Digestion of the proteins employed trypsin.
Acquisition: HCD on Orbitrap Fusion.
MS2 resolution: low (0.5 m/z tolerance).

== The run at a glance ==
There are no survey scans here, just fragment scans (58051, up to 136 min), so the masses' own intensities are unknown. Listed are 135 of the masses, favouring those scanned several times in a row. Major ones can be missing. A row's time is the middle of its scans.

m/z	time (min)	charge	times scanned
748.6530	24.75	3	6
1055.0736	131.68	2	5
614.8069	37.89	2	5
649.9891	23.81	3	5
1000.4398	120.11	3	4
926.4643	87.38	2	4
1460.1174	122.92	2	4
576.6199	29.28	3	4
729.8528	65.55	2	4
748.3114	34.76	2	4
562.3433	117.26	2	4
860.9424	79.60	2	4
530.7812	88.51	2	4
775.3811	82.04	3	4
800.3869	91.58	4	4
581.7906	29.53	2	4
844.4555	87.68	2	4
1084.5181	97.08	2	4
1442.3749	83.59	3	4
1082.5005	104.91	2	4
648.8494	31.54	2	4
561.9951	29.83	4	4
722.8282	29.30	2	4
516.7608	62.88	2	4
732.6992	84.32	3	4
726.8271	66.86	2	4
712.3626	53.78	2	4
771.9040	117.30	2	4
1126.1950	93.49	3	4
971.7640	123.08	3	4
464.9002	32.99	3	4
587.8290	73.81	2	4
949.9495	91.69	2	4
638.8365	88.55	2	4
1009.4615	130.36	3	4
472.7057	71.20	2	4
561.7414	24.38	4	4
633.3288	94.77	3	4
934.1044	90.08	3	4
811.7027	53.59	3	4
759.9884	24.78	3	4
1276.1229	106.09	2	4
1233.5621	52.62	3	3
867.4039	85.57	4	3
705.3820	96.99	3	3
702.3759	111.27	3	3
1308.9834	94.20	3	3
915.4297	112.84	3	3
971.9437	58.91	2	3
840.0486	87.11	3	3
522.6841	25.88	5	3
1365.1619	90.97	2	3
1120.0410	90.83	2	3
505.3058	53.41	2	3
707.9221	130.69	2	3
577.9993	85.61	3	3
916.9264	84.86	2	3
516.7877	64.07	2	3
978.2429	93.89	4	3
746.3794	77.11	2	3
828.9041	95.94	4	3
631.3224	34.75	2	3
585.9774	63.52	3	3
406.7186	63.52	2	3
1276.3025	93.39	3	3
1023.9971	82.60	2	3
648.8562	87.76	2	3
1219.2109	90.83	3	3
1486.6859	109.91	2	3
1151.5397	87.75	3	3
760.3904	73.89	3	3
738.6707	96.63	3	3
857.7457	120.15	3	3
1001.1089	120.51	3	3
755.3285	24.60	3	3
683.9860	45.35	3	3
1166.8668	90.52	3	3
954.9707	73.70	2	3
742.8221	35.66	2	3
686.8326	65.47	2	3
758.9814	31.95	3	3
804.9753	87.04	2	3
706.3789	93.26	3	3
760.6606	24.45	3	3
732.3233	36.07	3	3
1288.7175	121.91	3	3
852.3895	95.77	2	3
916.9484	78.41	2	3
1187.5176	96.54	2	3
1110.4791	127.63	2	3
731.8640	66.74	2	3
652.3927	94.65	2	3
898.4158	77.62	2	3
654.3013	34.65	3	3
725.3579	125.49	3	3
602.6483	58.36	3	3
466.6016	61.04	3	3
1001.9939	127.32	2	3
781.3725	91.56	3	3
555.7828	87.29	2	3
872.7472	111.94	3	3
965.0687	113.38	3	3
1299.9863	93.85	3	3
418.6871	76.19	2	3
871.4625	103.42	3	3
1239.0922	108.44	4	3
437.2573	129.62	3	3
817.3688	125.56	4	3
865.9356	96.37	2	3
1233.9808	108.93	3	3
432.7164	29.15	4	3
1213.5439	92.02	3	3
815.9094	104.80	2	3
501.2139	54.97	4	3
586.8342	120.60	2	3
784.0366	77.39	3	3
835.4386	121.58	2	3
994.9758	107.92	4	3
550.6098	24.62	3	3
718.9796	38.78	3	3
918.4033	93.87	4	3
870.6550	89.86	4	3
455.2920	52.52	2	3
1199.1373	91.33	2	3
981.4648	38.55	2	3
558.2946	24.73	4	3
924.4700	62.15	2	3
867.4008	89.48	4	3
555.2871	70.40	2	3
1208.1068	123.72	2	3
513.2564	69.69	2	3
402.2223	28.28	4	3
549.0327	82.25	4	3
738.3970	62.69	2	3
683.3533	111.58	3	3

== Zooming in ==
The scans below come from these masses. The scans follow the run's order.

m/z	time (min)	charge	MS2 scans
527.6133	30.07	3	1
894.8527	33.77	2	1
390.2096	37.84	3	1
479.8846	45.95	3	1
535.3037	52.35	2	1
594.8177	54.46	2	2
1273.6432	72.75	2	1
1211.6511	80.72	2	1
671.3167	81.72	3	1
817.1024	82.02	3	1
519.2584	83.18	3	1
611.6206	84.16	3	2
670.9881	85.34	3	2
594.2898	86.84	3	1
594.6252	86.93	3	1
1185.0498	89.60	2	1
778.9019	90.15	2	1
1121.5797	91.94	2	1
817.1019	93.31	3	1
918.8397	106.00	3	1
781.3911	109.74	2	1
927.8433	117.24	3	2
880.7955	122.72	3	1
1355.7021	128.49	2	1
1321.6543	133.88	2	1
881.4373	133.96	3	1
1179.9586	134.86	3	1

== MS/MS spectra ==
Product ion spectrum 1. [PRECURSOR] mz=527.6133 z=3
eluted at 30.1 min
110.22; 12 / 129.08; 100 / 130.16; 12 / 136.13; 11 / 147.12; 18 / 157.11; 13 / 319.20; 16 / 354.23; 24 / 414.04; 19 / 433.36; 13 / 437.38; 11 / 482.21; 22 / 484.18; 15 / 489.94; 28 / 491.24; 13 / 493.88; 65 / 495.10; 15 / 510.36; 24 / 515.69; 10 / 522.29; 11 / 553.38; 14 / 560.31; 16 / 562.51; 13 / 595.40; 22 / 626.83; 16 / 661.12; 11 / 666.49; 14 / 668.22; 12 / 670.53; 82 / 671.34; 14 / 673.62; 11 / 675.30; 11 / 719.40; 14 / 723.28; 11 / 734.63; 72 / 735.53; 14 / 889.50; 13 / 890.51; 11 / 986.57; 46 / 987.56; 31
Candidate sequences:
1. IKSEHPGLS[+27.9949]IGDTAK: 85%
Labelled peaks:
110.22: imm. H
129.08: y1-H2O
147.12: y1
319.20: y3
491.24: y5
493.88: y10²⁺
553.38: y11-H2O²⁺
562.51: y11²⁺
595.40: b5
626.83: y12²⁺
670.53: y13²⁺
675.30: b6-NH3
719.40: y7
734.63: y14²⁺
889.50: y9
986.57: y10
987.56: y10 isotope

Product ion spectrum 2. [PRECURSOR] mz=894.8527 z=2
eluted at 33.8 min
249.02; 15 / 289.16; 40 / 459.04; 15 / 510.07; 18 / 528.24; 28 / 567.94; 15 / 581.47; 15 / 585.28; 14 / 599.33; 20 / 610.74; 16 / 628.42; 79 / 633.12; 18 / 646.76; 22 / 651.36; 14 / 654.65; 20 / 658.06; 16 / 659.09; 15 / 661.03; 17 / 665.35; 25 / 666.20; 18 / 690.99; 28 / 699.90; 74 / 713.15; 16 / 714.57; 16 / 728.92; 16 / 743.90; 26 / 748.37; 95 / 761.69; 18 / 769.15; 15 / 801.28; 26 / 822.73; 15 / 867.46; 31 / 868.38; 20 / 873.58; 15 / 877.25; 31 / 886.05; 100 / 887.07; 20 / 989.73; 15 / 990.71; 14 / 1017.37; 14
Candidate sequences:
1. [+27.9949]-STSSHGTDEMESSSYR: 20%
2. S[+27.9949]TSSHGTDEMESSSYR: 5%
3. STS[+27.9949]SHGTDEMESSSYR: 5%
Labelled peaks for the first candidate:
510.07: b5-H2O
528.24: b5
585.28: b6
599.33: y5
699.90: y12²⁺
801.28: b8
886.05: prec-H2O²⁺

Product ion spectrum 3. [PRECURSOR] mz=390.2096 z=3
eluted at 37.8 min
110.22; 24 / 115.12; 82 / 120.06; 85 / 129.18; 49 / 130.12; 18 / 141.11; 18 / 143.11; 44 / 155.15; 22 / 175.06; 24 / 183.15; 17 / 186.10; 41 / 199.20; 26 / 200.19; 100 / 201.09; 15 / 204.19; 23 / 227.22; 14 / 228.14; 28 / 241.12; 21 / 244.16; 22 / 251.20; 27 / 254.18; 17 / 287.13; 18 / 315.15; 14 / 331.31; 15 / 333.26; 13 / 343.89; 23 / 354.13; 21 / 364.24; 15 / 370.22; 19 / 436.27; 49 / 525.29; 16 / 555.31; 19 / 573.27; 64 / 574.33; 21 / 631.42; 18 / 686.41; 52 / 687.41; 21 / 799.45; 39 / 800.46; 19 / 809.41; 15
Candidate sequences:
1. AANIILHCEGK: 90%
Labelled peaks:
110.22: imm. H
115.12: a2
129.18: y1-H2O or b3²⁺
143.11: b2
204.19: y2
287.13: y5²⁺
315.15: y3-H2O
333.26: y3
343.89: y6²⁺
370.22: b4
436.27: y4
555.31: y5-H2O
573.27: y5
574.33: y5 isotope
686.41: y6
687.41: y6 isotope
799.45: y7
800.46: y7 isotope

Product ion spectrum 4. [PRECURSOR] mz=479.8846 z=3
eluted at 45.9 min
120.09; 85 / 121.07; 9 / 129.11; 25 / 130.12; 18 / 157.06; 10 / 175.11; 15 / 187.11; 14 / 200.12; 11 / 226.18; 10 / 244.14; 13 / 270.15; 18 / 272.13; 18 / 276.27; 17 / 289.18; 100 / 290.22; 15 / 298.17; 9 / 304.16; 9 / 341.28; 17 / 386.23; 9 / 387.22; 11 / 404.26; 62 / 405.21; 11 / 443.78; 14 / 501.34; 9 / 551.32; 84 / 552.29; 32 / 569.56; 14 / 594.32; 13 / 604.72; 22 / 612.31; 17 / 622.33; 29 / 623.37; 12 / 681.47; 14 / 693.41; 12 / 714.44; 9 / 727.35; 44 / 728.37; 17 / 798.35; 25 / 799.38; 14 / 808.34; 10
Candidate sequences:
1. EWDKADAAFDNR: 99%
Labelled peaks:
120.09: imm. F
175.11: y1
272.13: y2-NH3
276.27: y4²⁺
289.18: y2
298.17: b2-H2O
386.23: y3-H2O
387.22: y3-NH3
404.26: y3
405.21: y3 isotope
551.32: y4
552.29: y4 isotope
612.31: b5-H2O
622.33: y5
623.37: y5 isotope
693.41: y6
727.35: b6-H2O
728.37: b6-H2O isotope
798.35: b7-H2O
799.38: b7-H2O isotope
808.34: y7

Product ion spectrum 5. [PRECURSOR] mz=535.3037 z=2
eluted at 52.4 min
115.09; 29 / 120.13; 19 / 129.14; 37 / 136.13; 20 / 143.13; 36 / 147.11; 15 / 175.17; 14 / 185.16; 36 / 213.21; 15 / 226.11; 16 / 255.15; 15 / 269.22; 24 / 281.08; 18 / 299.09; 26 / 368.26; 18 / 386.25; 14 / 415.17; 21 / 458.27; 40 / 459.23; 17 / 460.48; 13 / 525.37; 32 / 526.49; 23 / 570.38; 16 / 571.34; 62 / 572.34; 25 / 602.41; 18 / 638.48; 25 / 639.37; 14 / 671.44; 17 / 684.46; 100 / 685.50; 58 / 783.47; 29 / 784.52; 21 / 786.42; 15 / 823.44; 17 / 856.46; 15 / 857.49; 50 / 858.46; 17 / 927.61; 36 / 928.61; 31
Candidate sequences:
1. AAGSVLIS[+27.9949]APR: 85%
Labelled peaks:
115.09: a2
143.13: b2
175.17: y1
255.15: y2-NH3
269.22: b4-H2O
368.26: b5-H2O
386.25: b5
458.27: y4
571.34: y5
572.34: y5 isotope
684.46: y6
685.50: y6 isotope
783.47: y7
927.61: y9

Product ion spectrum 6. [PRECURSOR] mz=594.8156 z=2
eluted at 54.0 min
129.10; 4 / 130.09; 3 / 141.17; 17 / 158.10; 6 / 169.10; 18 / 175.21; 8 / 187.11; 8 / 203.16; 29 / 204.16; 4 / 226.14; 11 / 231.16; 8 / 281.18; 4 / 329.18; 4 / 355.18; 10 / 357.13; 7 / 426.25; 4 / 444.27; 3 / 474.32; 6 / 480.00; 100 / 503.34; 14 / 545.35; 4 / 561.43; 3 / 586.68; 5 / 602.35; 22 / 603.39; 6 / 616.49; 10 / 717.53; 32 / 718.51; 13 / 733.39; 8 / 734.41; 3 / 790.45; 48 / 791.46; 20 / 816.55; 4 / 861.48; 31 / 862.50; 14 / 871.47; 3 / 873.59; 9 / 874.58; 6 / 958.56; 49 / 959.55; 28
Candidate sequences:
1. EGEGVTITNLR: 99%
Labelled peaks:
158.10: y1-NH3
169.10: b2-H2O
175.21: y1
187.11: b2
355.18: b4-H2O
444.27: a5
503.34: y4
545.35: a6
616.49: y5
717.53: y6
718.51: y6 isotope
816.55: y7
873.59: y8
874.58: y8 isotope

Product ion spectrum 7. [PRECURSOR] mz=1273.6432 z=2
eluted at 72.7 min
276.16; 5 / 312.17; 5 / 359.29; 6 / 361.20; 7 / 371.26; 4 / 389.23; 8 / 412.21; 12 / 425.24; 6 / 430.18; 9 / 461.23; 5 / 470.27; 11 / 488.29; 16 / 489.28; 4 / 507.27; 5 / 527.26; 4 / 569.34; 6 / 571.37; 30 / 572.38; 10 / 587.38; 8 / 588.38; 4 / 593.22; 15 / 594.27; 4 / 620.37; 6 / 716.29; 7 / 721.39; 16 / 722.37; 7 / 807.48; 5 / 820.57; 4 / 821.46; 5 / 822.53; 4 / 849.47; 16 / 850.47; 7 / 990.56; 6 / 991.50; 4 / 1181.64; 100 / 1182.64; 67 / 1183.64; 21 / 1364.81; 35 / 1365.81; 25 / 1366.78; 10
Candidate sequences: none found

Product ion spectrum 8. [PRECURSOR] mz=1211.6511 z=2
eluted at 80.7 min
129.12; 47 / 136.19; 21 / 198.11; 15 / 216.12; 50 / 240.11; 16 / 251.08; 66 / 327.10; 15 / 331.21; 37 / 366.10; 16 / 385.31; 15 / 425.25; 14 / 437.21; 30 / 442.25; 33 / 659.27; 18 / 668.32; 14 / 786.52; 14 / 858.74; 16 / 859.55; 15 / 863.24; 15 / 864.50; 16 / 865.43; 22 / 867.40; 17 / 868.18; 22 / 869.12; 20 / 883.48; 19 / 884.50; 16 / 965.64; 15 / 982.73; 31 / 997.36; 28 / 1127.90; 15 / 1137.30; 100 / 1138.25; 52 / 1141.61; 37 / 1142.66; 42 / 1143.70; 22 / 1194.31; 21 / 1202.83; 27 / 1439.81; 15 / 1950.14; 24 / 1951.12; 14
Candidate sequences:
1. EQSKPVTIVGLQPEEGSSIPGIR picked at isotope +1: 60%
Labelled peaks:
240.11: b2-H2O
327.10: b3-H2O
425.25: y4-NH3
442.25: y4
786.52: y8
865.43: b8-H2O
868.18: y17-H2O²⁺
883.48: b8
965.64: b9-NH3
982.73: b9
1141.61: y11
1439.81: y14

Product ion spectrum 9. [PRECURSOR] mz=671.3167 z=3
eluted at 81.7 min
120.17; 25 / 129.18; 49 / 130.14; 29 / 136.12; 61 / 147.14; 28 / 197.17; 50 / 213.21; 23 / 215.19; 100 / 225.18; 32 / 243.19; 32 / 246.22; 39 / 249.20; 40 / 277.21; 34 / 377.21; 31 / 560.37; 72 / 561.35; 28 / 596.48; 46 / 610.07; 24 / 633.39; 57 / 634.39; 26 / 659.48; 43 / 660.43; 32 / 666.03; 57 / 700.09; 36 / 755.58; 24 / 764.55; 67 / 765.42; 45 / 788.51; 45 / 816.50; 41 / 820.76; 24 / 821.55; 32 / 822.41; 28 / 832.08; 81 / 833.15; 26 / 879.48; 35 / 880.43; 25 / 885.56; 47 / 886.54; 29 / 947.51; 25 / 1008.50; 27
Candidate sequences:
1. EIELEDKFENMGAQ[+0.9840]MVK: 55%
2. EIELEDKFEN[+0.9840]MGAQMVK: 40%
Labelled peaks for the first candidate:
120.17: imm. F
129.18: y1-H2O
147.14: y1
215.19: a2
225.18: b2-H2O
243.19: b2
246.22: y2
377.21: y3
634.39: y6
700.09: y12²⁺
755.58: y13-H2O²⁺
764.55: y13²⁺
765.42: y7
820.76: y14²⁺
879.48: y8
880.43: y8 isotope
885.56: y15²⁺
1008.50: y9

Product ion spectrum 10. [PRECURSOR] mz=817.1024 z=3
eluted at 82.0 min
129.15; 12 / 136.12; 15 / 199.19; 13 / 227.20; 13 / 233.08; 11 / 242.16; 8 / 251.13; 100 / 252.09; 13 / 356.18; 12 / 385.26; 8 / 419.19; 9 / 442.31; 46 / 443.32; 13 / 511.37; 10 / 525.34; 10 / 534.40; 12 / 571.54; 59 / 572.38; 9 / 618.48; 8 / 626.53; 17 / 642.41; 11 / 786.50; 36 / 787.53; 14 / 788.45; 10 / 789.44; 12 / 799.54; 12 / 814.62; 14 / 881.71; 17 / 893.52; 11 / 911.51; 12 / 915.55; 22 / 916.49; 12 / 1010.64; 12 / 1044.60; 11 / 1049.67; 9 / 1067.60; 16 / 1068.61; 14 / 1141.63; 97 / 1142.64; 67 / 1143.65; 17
Candidate sequences:
1. EQS[+27.9949]KPVTIVGLQPEEGSSIPGIR: 20%
2. [+27.9949]-EQSKPVTIVGLQPEEGSSIPGIR: 10%
Labelled peaks for the first candidate:
251.13: b4²⁺
356.18: b3-NH3
442.31: y4
443.32: y4 isotope
534.40: b10²⁺
571.54: y11²⁺
626.53: y12-H2O²⁺
642.41: y6
786.50: y8
787.53: y8 isotope
893.52: b8-H2O
911.51: b8
915.55: y9
916.49: y9 isotope
1010.64: b9
1044.60: y10
1049.67: b10-H2O
1067.60: b10
1068.61: b10 isotope
1141.63: y11
1142.64: y11 isotope

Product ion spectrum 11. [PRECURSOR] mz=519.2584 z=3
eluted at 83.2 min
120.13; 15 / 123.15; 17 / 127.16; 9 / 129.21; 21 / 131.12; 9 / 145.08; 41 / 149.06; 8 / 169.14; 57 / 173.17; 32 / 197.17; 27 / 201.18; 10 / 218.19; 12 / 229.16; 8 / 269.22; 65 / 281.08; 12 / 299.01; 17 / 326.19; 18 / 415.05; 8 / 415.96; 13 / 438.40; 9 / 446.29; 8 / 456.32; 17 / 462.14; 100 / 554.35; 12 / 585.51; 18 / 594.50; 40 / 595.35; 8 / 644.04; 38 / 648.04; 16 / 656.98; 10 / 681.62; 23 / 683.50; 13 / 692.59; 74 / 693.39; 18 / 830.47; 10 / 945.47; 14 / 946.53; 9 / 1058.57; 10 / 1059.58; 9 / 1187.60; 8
Candidate sequences:
1. ATPVELDFSQVEKA, carrying a sodium ion in place of a proton (+21.982 Da) at an undetermined site: 90%
Labelled peaks:
120.13: imm. F
145.08: a2
173.17: b2
201.18: y2-NH3
218.19: y2
299.01: y5²⁺
415.96: y7²⁺
585.51: b11-H2O²⁺ or y10-H2O²⁺
594.50: y10²⁺ or b11²⁺
644.04: y11²⁺
683.50: y6
692.59: y12²⁺
830.47: y7
945.47: y8
946.53: y8 isotope
1058.57: y9
1187.60: y10 or b11

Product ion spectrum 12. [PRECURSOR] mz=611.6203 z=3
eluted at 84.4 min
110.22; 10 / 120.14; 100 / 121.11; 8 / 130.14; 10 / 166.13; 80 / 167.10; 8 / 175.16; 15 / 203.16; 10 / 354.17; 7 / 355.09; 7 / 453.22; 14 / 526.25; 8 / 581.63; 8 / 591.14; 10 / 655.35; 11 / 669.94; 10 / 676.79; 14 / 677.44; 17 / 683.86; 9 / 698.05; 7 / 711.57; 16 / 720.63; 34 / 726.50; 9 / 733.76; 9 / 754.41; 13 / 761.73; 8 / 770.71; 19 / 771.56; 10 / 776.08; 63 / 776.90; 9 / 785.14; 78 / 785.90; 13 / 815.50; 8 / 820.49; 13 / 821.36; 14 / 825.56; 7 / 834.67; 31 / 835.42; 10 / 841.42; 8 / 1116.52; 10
Candidate sequences:
1. TTGEHEVSFQVHSEVF: 99%
Labelled peaks:
110.22: imm. H
120.14: imm. F
166.13: y1
175.16: a2
203.16: b2
526.25: b5
655.35: b6
676.79: b12²⁺
711.57: b13-H2O²⁺
720.63: b13²⁺
754.41: b7
776.08: b14-H2O²⁺
785.14: b14²⁺
825.56: b15-H2O²⁺
834.67: b15²⁺
841.42: b8
1116.52: b10

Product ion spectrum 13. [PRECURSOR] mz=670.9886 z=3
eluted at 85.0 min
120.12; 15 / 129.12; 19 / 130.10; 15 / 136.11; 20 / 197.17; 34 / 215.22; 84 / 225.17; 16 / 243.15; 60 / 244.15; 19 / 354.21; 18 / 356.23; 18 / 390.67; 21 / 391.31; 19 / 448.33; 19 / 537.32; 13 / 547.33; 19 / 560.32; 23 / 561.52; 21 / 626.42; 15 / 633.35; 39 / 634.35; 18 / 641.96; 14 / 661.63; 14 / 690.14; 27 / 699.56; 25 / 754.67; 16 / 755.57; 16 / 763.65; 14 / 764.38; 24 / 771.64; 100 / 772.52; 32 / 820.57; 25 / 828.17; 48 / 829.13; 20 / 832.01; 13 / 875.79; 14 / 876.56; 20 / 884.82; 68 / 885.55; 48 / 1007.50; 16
Candidate sequences:
1. EIELEDKFENMGAQMVK: 99%
Labelled peaks:
120.12: imm. F
129.12: y1-H2O
215.22: a2
225.17: b2-H2O
243.15: b2
354.21: b3-H2O
547.33: y14³⁺
633.35: y6
634.35: y6 isotope
641.96: y11²⁺
690.14: b11²⁺
699.56: y12²⁺
764.38: y7
820.57: y14²⁺
884.82: y15²⁺
1007.50: y9

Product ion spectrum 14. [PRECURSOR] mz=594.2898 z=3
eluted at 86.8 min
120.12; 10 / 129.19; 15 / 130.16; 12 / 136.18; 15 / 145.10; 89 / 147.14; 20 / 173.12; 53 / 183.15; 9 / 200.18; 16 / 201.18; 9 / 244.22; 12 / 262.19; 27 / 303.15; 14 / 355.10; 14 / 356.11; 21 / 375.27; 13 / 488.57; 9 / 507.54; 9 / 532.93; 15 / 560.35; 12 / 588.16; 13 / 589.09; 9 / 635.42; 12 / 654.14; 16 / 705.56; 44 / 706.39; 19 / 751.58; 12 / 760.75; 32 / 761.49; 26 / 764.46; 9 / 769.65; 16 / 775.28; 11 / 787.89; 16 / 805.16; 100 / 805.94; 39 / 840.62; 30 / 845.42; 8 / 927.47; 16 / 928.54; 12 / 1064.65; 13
Candidate sequences:
1. TAAQCLEHYEFLLDK: 90%
Labelled peaks:
120.12: imm. F
129.19: y1-H2O
136.18: imm. Y
145.10: a2
147.14: y1
173.12: b2
244.22: b3
262.19: y2
355.10: b4-NH3
375.27: y3
532.93: y8²⁺
560.35: a6
635.42: y5
654.14: y10²⁺
705.56: y11²⁺
751.58: b13-H2O²⁺
760.75: b13²⁺
764.46: y6
769.65: y12²⁺
805.16: y13²⁺
840.62: y14²⁺
927.47: y7
928.54: y7 isotope
1064.65: y8

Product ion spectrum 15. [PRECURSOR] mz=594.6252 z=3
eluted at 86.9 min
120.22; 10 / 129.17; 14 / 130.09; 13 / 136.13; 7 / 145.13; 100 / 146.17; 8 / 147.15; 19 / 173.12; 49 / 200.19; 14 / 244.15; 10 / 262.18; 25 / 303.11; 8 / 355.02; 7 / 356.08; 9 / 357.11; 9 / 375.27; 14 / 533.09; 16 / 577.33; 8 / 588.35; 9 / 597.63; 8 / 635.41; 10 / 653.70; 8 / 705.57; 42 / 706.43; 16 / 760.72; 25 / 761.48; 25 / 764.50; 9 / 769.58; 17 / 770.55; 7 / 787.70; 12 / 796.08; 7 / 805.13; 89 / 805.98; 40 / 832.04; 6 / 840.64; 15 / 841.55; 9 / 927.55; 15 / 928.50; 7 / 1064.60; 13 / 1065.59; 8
Candidate sequences:
1. TAAQCLEHYEFLLDK picked at isotope +1: 90%
Labelled peaks:
120.22: imm. F
129.17: y1-H2O
136.13: imm. Y
145.13: a2
147.15: y1
173.12: b2
244.15: b3
262.18: y2
375.27: y3
533.09: y8²⁺
588.35: b6
597.63: y9²⁺
635.41: y5
653.70: y10²⁺
705.57: y11²⁺
760.72: b13²⁺ or y12-H2O²⁺
764.50: y6
769.58: y12²⁺
796.08: y13-H2O²⁺
805.13: y13²⁺
840.64: y14²⁺
927.55: y7
928.50: y7 isotope
1064.60: y8
1065.59: y8 isotope

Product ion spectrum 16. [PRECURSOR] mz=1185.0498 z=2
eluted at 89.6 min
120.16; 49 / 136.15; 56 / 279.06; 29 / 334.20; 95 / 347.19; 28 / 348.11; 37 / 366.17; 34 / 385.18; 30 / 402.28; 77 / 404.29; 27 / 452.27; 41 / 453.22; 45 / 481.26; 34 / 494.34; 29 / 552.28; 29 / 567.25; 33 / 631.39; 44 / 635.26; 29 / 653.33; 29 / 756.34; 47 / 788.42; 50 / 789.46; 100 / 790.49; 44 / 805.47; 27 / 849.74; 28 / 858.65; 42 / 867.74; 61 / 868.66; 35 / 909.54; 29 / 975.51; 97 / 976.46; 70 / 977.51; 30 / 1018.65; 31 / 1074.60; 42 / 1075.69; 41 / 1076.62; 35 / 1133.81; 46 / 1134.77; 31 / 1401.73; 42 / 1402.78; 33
Candidate sequences:
1. FADFATQ[+0.9840]DAPTEVWGTHFTAR: 55%
2. FADFATQDAPTEVWGTHFTAR picked at isotope +1: 35%
Labelled peaks for the first candidate:
334.20: b3
347.19: y3
453.22: a4
481.26: b4
494.34: y4
552.28: b5
631.39: y5
635.26: b6-H2O
653.33: b6
789.46: y7
790.49: y7 isotope
909.54: y16²⁺
975.51: y8
976.46: y8 isotope
1018.65: y18²⁺
1074.60: y9
1401.73: y12
1402.78: y12 isotope

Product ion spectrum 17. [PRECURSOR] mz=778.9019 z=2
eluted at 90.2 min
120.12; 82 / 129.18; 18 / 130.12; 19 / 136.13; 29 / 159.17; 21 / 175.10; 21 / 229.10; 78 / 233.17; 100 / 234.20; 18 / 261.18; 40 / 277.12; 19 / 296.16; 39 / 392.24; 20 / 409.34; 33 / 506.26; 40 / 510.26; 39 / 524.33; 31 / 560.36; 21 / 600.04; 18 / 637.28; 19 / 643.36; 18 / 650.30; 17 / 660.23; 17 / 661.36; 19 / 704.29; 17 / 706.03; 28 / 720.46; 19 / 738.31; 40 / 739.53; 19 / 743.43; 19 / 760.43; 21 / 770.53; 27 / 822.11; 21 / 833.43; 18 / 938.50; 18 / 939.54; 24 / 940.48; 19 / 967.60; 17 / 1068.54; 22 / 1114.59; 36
Candidate sequences:
1. IFEDNSLTIGHTPL: 99%
Labelled peaks:
120.12: imm. F
229.10: y2
233.17: a2
261.18: b2
506.26: y5-H2O
524.33: y5
637.28: y6
706.03: b6
738.31: y7
833.43: y8-H2O
938.50: y9

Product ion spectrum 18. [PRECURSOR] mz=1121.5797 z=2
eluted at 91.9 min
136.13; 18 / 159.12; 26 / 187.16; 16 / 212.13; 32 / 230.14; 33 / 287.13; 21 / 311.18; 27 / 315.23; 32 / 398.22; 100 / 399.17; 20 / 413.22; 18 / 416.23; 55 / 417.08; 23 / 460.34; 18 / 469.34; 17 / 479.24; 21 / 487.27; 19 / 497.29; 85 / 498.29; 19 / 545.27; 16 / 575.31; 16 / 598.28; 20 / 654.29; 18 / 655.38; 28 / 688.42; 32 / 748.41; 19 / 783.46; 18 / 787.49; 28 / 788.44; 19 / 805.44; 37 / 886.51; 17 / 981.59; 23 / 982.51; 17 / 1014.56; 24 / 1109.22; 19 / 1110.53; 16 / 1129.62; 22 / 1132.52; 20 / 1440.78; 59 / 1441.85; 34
Candidate sequences:
1. SVQTVTGQPDVDQVVLDEAIK picked at isotope +1: 75%
2. SVQTVTGQ[+0.9840]PDVDQVVLDEAIK: 10%
Labelled peaks for the first candidate:
159.12: a2
187.16: b2
287.13: a3
315.23: b3
398.22: b4-H2O
416.23: b4
460.34: y4
487.27: a5
497.29: b5-H2O
575.31: y5
598.28: b6-H2O
655.38: b7-H2O
688.42: y6
783.46: b8-H2O
787.49: y7
886.51: y8
1014.56: y9
1129.62: y10
1440.78: y13
1441.85: y13 isotope

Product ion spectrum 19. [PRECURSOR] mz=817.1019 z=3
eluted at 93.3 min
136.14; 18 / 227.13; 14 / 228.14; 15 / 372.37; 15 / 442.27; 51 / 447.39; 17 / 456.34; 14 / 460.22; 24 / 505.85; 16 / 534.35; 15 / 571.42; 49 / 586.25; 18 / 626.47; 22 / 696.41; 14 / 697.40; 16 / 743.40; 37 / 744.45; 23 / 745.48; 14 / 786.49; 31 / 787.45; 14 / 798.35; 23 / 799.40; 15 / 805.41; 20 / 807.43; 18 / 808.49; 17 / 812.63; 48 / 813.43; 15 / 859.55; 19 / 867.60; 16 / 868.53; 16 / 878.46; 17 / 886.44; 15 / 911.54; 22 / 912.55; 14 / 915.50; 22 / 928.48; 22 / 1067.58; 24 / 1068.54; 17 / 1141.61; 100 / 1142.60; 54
Candidate sequences:
1. [+27.9949]-EQSKPVTIVGLQPEEGSSIPGIR: 25%
2. EQS[+27.9949]KPVTIVGLQPEEGSSIPGIR: 10%
Labelled peaks for the first candidate:
442.27: y4
456.34: b8²⁺
505.85: b9²⁺
534.35: b10²⁺
571.42: y11²⁺
626.47: y12-H2O²⁺
697.40: b6
786.49: y8
787.45: y8 isotope
798.35: b7
799.40: b7 isotope
911.54: b8
912.55: b8 isotope
915.50: y9
1067.58: b10
1068.54: b10 isotope
1141.61: y11
1142.60: y11 isotope

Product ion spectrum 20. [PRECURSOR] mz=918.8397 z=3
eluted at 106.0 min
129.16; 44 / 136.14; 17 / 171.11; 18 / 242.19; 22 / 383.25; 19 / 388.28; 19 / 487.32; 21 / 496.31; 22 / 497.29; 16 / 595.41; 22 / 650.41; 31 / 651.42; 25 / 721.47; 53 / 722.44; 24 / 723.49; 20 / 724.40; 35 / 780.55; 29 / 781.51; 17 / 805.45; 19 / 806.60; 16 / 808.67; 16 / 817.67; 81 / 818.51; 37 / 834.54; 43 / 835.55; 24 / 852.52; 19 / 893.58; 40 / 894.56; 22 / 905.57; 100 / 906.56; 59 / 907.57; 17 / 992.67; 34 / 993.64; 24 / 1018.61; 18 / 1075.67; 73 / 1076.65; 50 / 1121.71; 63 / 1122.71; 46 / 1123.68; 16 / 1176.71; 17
Candidate sequences:
1. GVLKPGVELVEPTSGN[+0.9840]TGIALAYVAAAR: 85%
Labelled peaks:
129.16: a2
136.14: imm. Y
242.19: a3
388.28: y4
487.32: y5
650.41: y6
721.47: y7
722.44: y7 isotope
780.55: b8
781.51: b8 isotope
808.67: y17-H2O²⁺
817.67: y17²⁺
834.54: y8
835.55: y8 isotope
893.58: b9
894.56: b9 isotope
905.57: y9
906.56: y9 isotope
992.67: b10
993.64: b10 isotope
1018.61: y10
1075.67: y11
1076.65: y11 isotope
1121.71: b11
1122.71: b11 isotope
1176.71: y12

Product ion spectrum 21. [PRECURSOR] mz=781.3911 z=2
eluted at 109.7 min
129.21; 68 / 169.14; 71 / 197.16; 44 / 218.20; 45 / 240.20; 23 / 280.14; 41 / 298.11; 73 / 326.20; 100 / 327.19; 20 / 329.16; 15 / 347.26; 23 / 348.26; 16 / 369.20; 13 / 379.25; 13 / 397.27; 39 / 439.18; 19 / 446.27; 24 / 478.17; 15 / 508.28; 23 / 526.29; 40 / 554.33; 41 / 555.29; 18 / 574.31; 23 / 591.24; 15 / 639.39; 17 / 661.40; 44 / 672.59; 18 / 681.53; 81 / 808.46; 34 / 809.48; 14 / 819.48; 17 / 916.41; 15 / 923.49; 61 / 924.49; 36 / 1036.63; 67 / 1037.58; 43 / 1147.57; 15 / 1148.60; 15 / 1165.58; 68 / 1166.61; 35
Candidate sequences:
1. [+27.9949]-ATPVELDFSQVEKA: 75%
2. AT[+27.9949]PVELDFSQVEKA: 10%
Labelled peaks for the first candidate:
218.20: y2
280.14: b3-H2O
298.11: b3
329.16: y3-H2O
347.26: y3
369.20: a4
379.25: b4-H2O
397.27: b4
446.27: y4
508.28: b5-H2O
526.29: b5
574.31: y5
639.39: b6
661.40: y6
672.59: y12-H2O²⁺
681.53: y12²⁺
808.46: y7
809.48: y7 isotope
923.49: y8
924.49: y8 isotope
1036.63: y9
1037.58: y9 isotope
1147.57: y10-H2O
1148.60: y10-NH3
1165.58: y10
1166.61: y10 isotope

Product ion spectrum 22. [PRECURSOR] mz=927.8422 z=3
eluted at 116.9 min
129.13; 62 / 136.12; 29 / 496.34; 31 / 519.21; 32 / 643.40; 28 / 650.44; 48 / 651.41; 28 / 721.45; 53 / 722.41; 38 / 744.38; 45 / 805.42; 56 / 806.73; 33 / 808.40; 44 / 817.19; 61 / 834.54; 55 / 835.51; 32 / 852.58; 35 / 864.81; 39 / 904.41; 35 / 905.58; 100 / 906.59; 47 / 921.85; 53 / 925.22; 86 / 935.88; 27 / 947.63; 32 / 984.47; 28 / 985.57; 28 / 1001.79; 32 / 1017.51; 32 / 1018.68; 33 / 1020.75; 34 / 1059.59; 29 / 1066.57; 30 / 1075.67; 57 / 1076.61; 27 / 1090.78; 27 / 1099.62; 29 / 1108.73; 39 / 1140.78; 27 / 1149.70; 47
Candidate sequences: no reliable match

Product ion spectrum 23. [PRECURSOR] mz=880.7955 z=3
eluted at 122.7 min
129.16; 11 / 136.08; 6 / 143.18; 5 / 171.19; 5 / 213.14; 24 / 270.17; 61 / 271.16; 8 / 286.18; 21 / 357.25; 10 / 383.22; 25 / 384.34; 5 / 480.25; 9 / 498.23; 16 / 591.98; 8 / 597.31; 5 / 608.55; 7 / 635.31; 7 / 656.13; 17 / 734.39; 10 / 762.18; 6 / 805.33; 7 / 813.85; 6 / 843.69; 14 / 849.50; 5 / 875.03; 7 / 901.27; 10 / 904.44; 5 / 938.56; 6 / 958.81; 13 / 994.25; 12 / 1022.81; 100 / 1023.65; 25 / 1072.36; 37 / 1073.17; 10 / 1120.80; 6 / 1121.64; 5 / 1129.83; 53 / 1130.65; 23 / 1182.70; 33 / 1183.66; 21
Candidate sequences:
1. [+27.9949]-IAGLDVGADDYLVKPFALEELHAR: 85%
Labelled peaks:
136.08: imm. Y
213.14: b2
270.17: b3
383.22: y3 or b4
480.25: b5-H2O
498.23: b5
591.98: y10²⁺
597.31: b6
656.13: y11²⁺
762.18: y13²⁺
843.69: y14²⁺
849.50: y7-H2O
875.03: prec-H2O³⁺
901.27: y15²⁺
938.56: y8
958.81: y16²⁺
994.25: y17²⁺
1022.81: y18²⁺
1072.36: y19²⁺
1129.83: y20²⁺ or b21²⁺
1182.70: y10
1183.66: y10 isotope

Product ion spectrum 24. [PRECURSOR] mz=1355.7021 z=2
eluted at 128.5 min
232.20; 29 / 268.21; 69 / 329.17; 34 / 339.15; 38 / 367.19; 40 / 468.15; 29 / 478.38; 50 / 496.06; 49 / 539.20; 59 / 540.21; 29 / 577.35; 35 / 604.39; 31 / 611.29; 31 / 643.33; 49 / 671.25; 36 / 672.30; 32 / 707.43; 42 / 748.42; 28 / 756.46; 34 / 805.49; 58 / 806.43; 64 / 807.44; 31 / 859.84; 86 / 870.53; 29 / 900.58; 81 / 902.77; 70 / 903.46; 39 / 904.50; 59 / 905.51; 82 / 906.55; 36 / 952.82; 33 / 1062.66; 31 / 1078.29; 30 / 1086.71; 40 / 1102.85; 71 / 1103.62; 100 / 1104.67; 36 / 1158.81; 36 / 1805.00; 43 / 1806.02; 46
Candidate sequences:
1. AAGEPLPAVVPAGPDN[+0.9840]PMGLYALYIGR: 35%
Labelled peaks:
232.20: y2
329.17: b4
539.20: b6
707.43: b8
806.43: b9
807.44: b9 isotope
903.46: y17²⁺
905.51: b10
906.55: b10 isotope
1086.71: y21²⁺

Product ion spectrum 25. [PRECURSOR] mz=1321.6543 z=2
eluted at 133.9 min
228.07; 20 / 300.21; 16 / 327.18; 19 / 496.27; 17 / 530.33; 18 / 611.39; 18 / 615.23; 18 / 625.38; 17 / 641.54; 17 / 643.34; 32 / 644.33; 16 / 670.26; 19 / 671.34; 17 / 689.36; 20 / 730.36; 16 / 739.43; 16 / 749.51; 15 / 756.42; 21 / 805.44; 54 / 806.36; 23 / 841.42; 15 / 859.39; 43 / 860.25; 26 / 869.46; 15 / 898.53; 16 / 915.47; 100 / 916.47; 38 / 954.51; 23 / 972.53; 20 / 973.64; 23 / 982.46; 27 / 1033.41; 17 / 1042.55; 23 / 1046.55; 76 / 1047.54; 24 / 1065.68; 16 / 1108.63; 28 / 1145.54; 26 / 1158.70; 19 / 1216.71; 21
Candidate sequences:
1. DLLCDPQTSGGLLLAVMPEAENEVK: 90%
Labelled peaks:
689.36: y6
869.46: b8-NH3
898.53: y8-NH3
915.47: y8
916.47: y8 isotope
1046.55: y9
1047.54: y9 isotope
1145.54: y10
1216.71: y11

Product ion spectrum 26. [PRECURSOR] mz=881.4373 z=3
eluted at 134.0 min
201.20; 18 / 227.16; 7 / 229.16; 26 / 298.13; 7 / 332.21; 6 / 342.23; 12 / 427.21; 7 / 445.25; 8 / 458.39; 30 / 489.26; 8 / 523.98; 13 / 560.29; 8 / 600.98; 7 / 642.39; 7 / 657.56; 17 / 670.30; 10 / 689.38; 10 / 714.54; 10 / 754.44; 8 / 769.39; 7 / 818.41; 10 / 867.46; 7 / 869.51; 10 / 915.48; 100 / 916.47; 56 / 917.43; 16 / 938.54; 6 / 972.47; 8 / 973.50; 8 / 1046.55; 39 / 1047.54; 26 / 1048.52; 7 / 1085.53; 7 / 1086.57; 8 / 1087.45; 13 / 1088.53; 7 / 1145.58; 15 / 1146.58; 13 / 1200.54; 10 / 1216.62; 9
Same neutral mass as scan 25, in a different charge state and at about the same time. Recurring here: that scan's y6, y8, y9, y10 and y11.
Candidate sequences:
1. DLLCDPQTSGGLLLAVMPEAENEVK: 90%
Labelled peaks:
201.20: a2
229.16: b2
342.23: b3
427.21: b4-H2O
445.25: b4
458.39: y8²⁺
489.26: y4
523.98: y9²⁺
560.29: b5
600.98: b12²⁺
657.56: b13²⁺
689.38: y6
769.39: y14-H2O²⁺
818.41: y7
915.48: y8
916.47: y8 isotope
973.50: b9
1046.55: y9
1047.54: y9 isotope
1087.45: b11
1088.53: b11 isotope
1145.58: y10
1146.58: y10 isotope
1200.54: b12
1216.62: y11

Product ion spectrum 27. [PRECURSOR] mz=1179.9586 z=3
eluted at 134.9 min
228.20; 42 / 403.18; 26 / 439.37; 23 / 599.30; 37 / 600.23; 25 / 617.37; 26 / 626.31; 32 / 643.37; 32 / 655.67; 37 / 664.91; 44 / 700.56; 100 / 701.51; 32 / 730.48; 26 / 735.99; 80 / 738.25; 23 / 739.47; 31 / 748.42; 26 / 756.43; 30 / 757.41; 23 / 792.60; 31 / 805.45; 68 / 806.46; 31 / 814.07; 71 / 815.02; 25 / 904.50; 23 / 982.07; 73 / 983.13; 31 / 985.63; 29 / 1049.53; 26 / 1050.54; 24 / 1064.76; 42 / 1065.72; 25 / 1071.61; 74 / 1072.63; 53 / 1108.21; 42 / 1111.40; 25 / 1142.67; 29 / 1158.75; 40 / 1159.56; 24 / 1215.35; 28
Candidate sequences:
1. LGTEVVSDQQGTIAALLGASPGASTAAPIMLN[+0.9840]LLEK: 25%
Labelled peaks:
599.30: b6
617.37: y5
730.48: y6
814.07: y16²⁺
1071.61: y9
1072.63: y9 isotope
1142.67: y10
1215.35: b12

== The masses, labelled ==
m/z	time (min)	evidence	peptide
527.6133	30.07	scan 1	IKSEHPGLS[+27.9949]IGDTAK
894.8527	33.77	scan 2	[+27.9949]-STSSHGTDEMESSSYR (only a guess)
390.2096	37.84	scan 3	AANIILHCEGK
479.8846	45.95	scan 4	EWDKADAAFDNR
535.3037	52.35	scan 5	AAGSVLIS[+27.9949]APR
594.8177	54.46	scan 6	EGEGVTITNLR
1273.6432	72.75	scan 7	not assigned
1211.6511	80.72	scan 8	EQSKPVTIVGLQPEEGSSIPGIR picked at isotope +1 (uncertain)
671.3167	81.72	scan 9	EIELEDKFENMGAQ[+0.9840]MVK (site uncertain)
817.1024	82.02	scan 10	EQS[+27.9949]KPVTIVGLQPEEGSSIPGIR (only a guess)
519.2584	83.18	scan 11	ATPVELDFSQVEKA with a sodium ion in place of a proton (+21.982 Da); the site is not settled
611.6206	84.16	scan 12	TTGEHEVSFQVHSEVF
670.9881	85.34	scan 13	EIELEDKFENMGAQMVK
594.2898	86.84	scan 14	TAAQCLEHYEFLLDK
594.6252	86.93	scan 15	TAAQCLEHYEFLLDK picked at isotope +1
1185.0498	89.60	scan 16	FADFATQ[+0.9840]DAPTEVWGTHFTAR (uncertain)
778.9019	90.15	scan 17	IFEDNSLTIGHTPL
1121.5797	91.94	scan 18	SVQTVTGQPDVDQVVLDEAIK picked at isotope +1 (modification uncertain)
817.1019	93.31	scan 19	[+27.9949]-EQSKPVTIVGLQPEEGSSIPGIR (only a guess)
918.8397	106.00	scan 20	GVLKPGVELVEPTSGN[+0.9840]TGIALAYVAAAR
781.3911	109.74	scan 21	[+27.9949]-ATPVELDFSQVEKA (site uncertain)
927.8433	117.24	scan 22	not assigned
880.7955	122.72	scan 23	[+27.9949]-IAGLDVGADDYLVKPFALEELHAR
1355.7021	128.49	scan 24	AAGEPLPAVVPAGPDN[+0.9840]PMGLYALYIGR (only a guess)
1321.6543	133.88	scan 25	DLLCDPQTSGGLLLAVMPEAENEVK
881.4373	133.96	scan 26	DLLCDPQTSGGLLLAVMPEAENEVK
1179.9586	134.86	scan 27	LGTEVVSDQQGTIAALLGASPGASTAAPIMLN[+0.9840]LLEK (only a guess)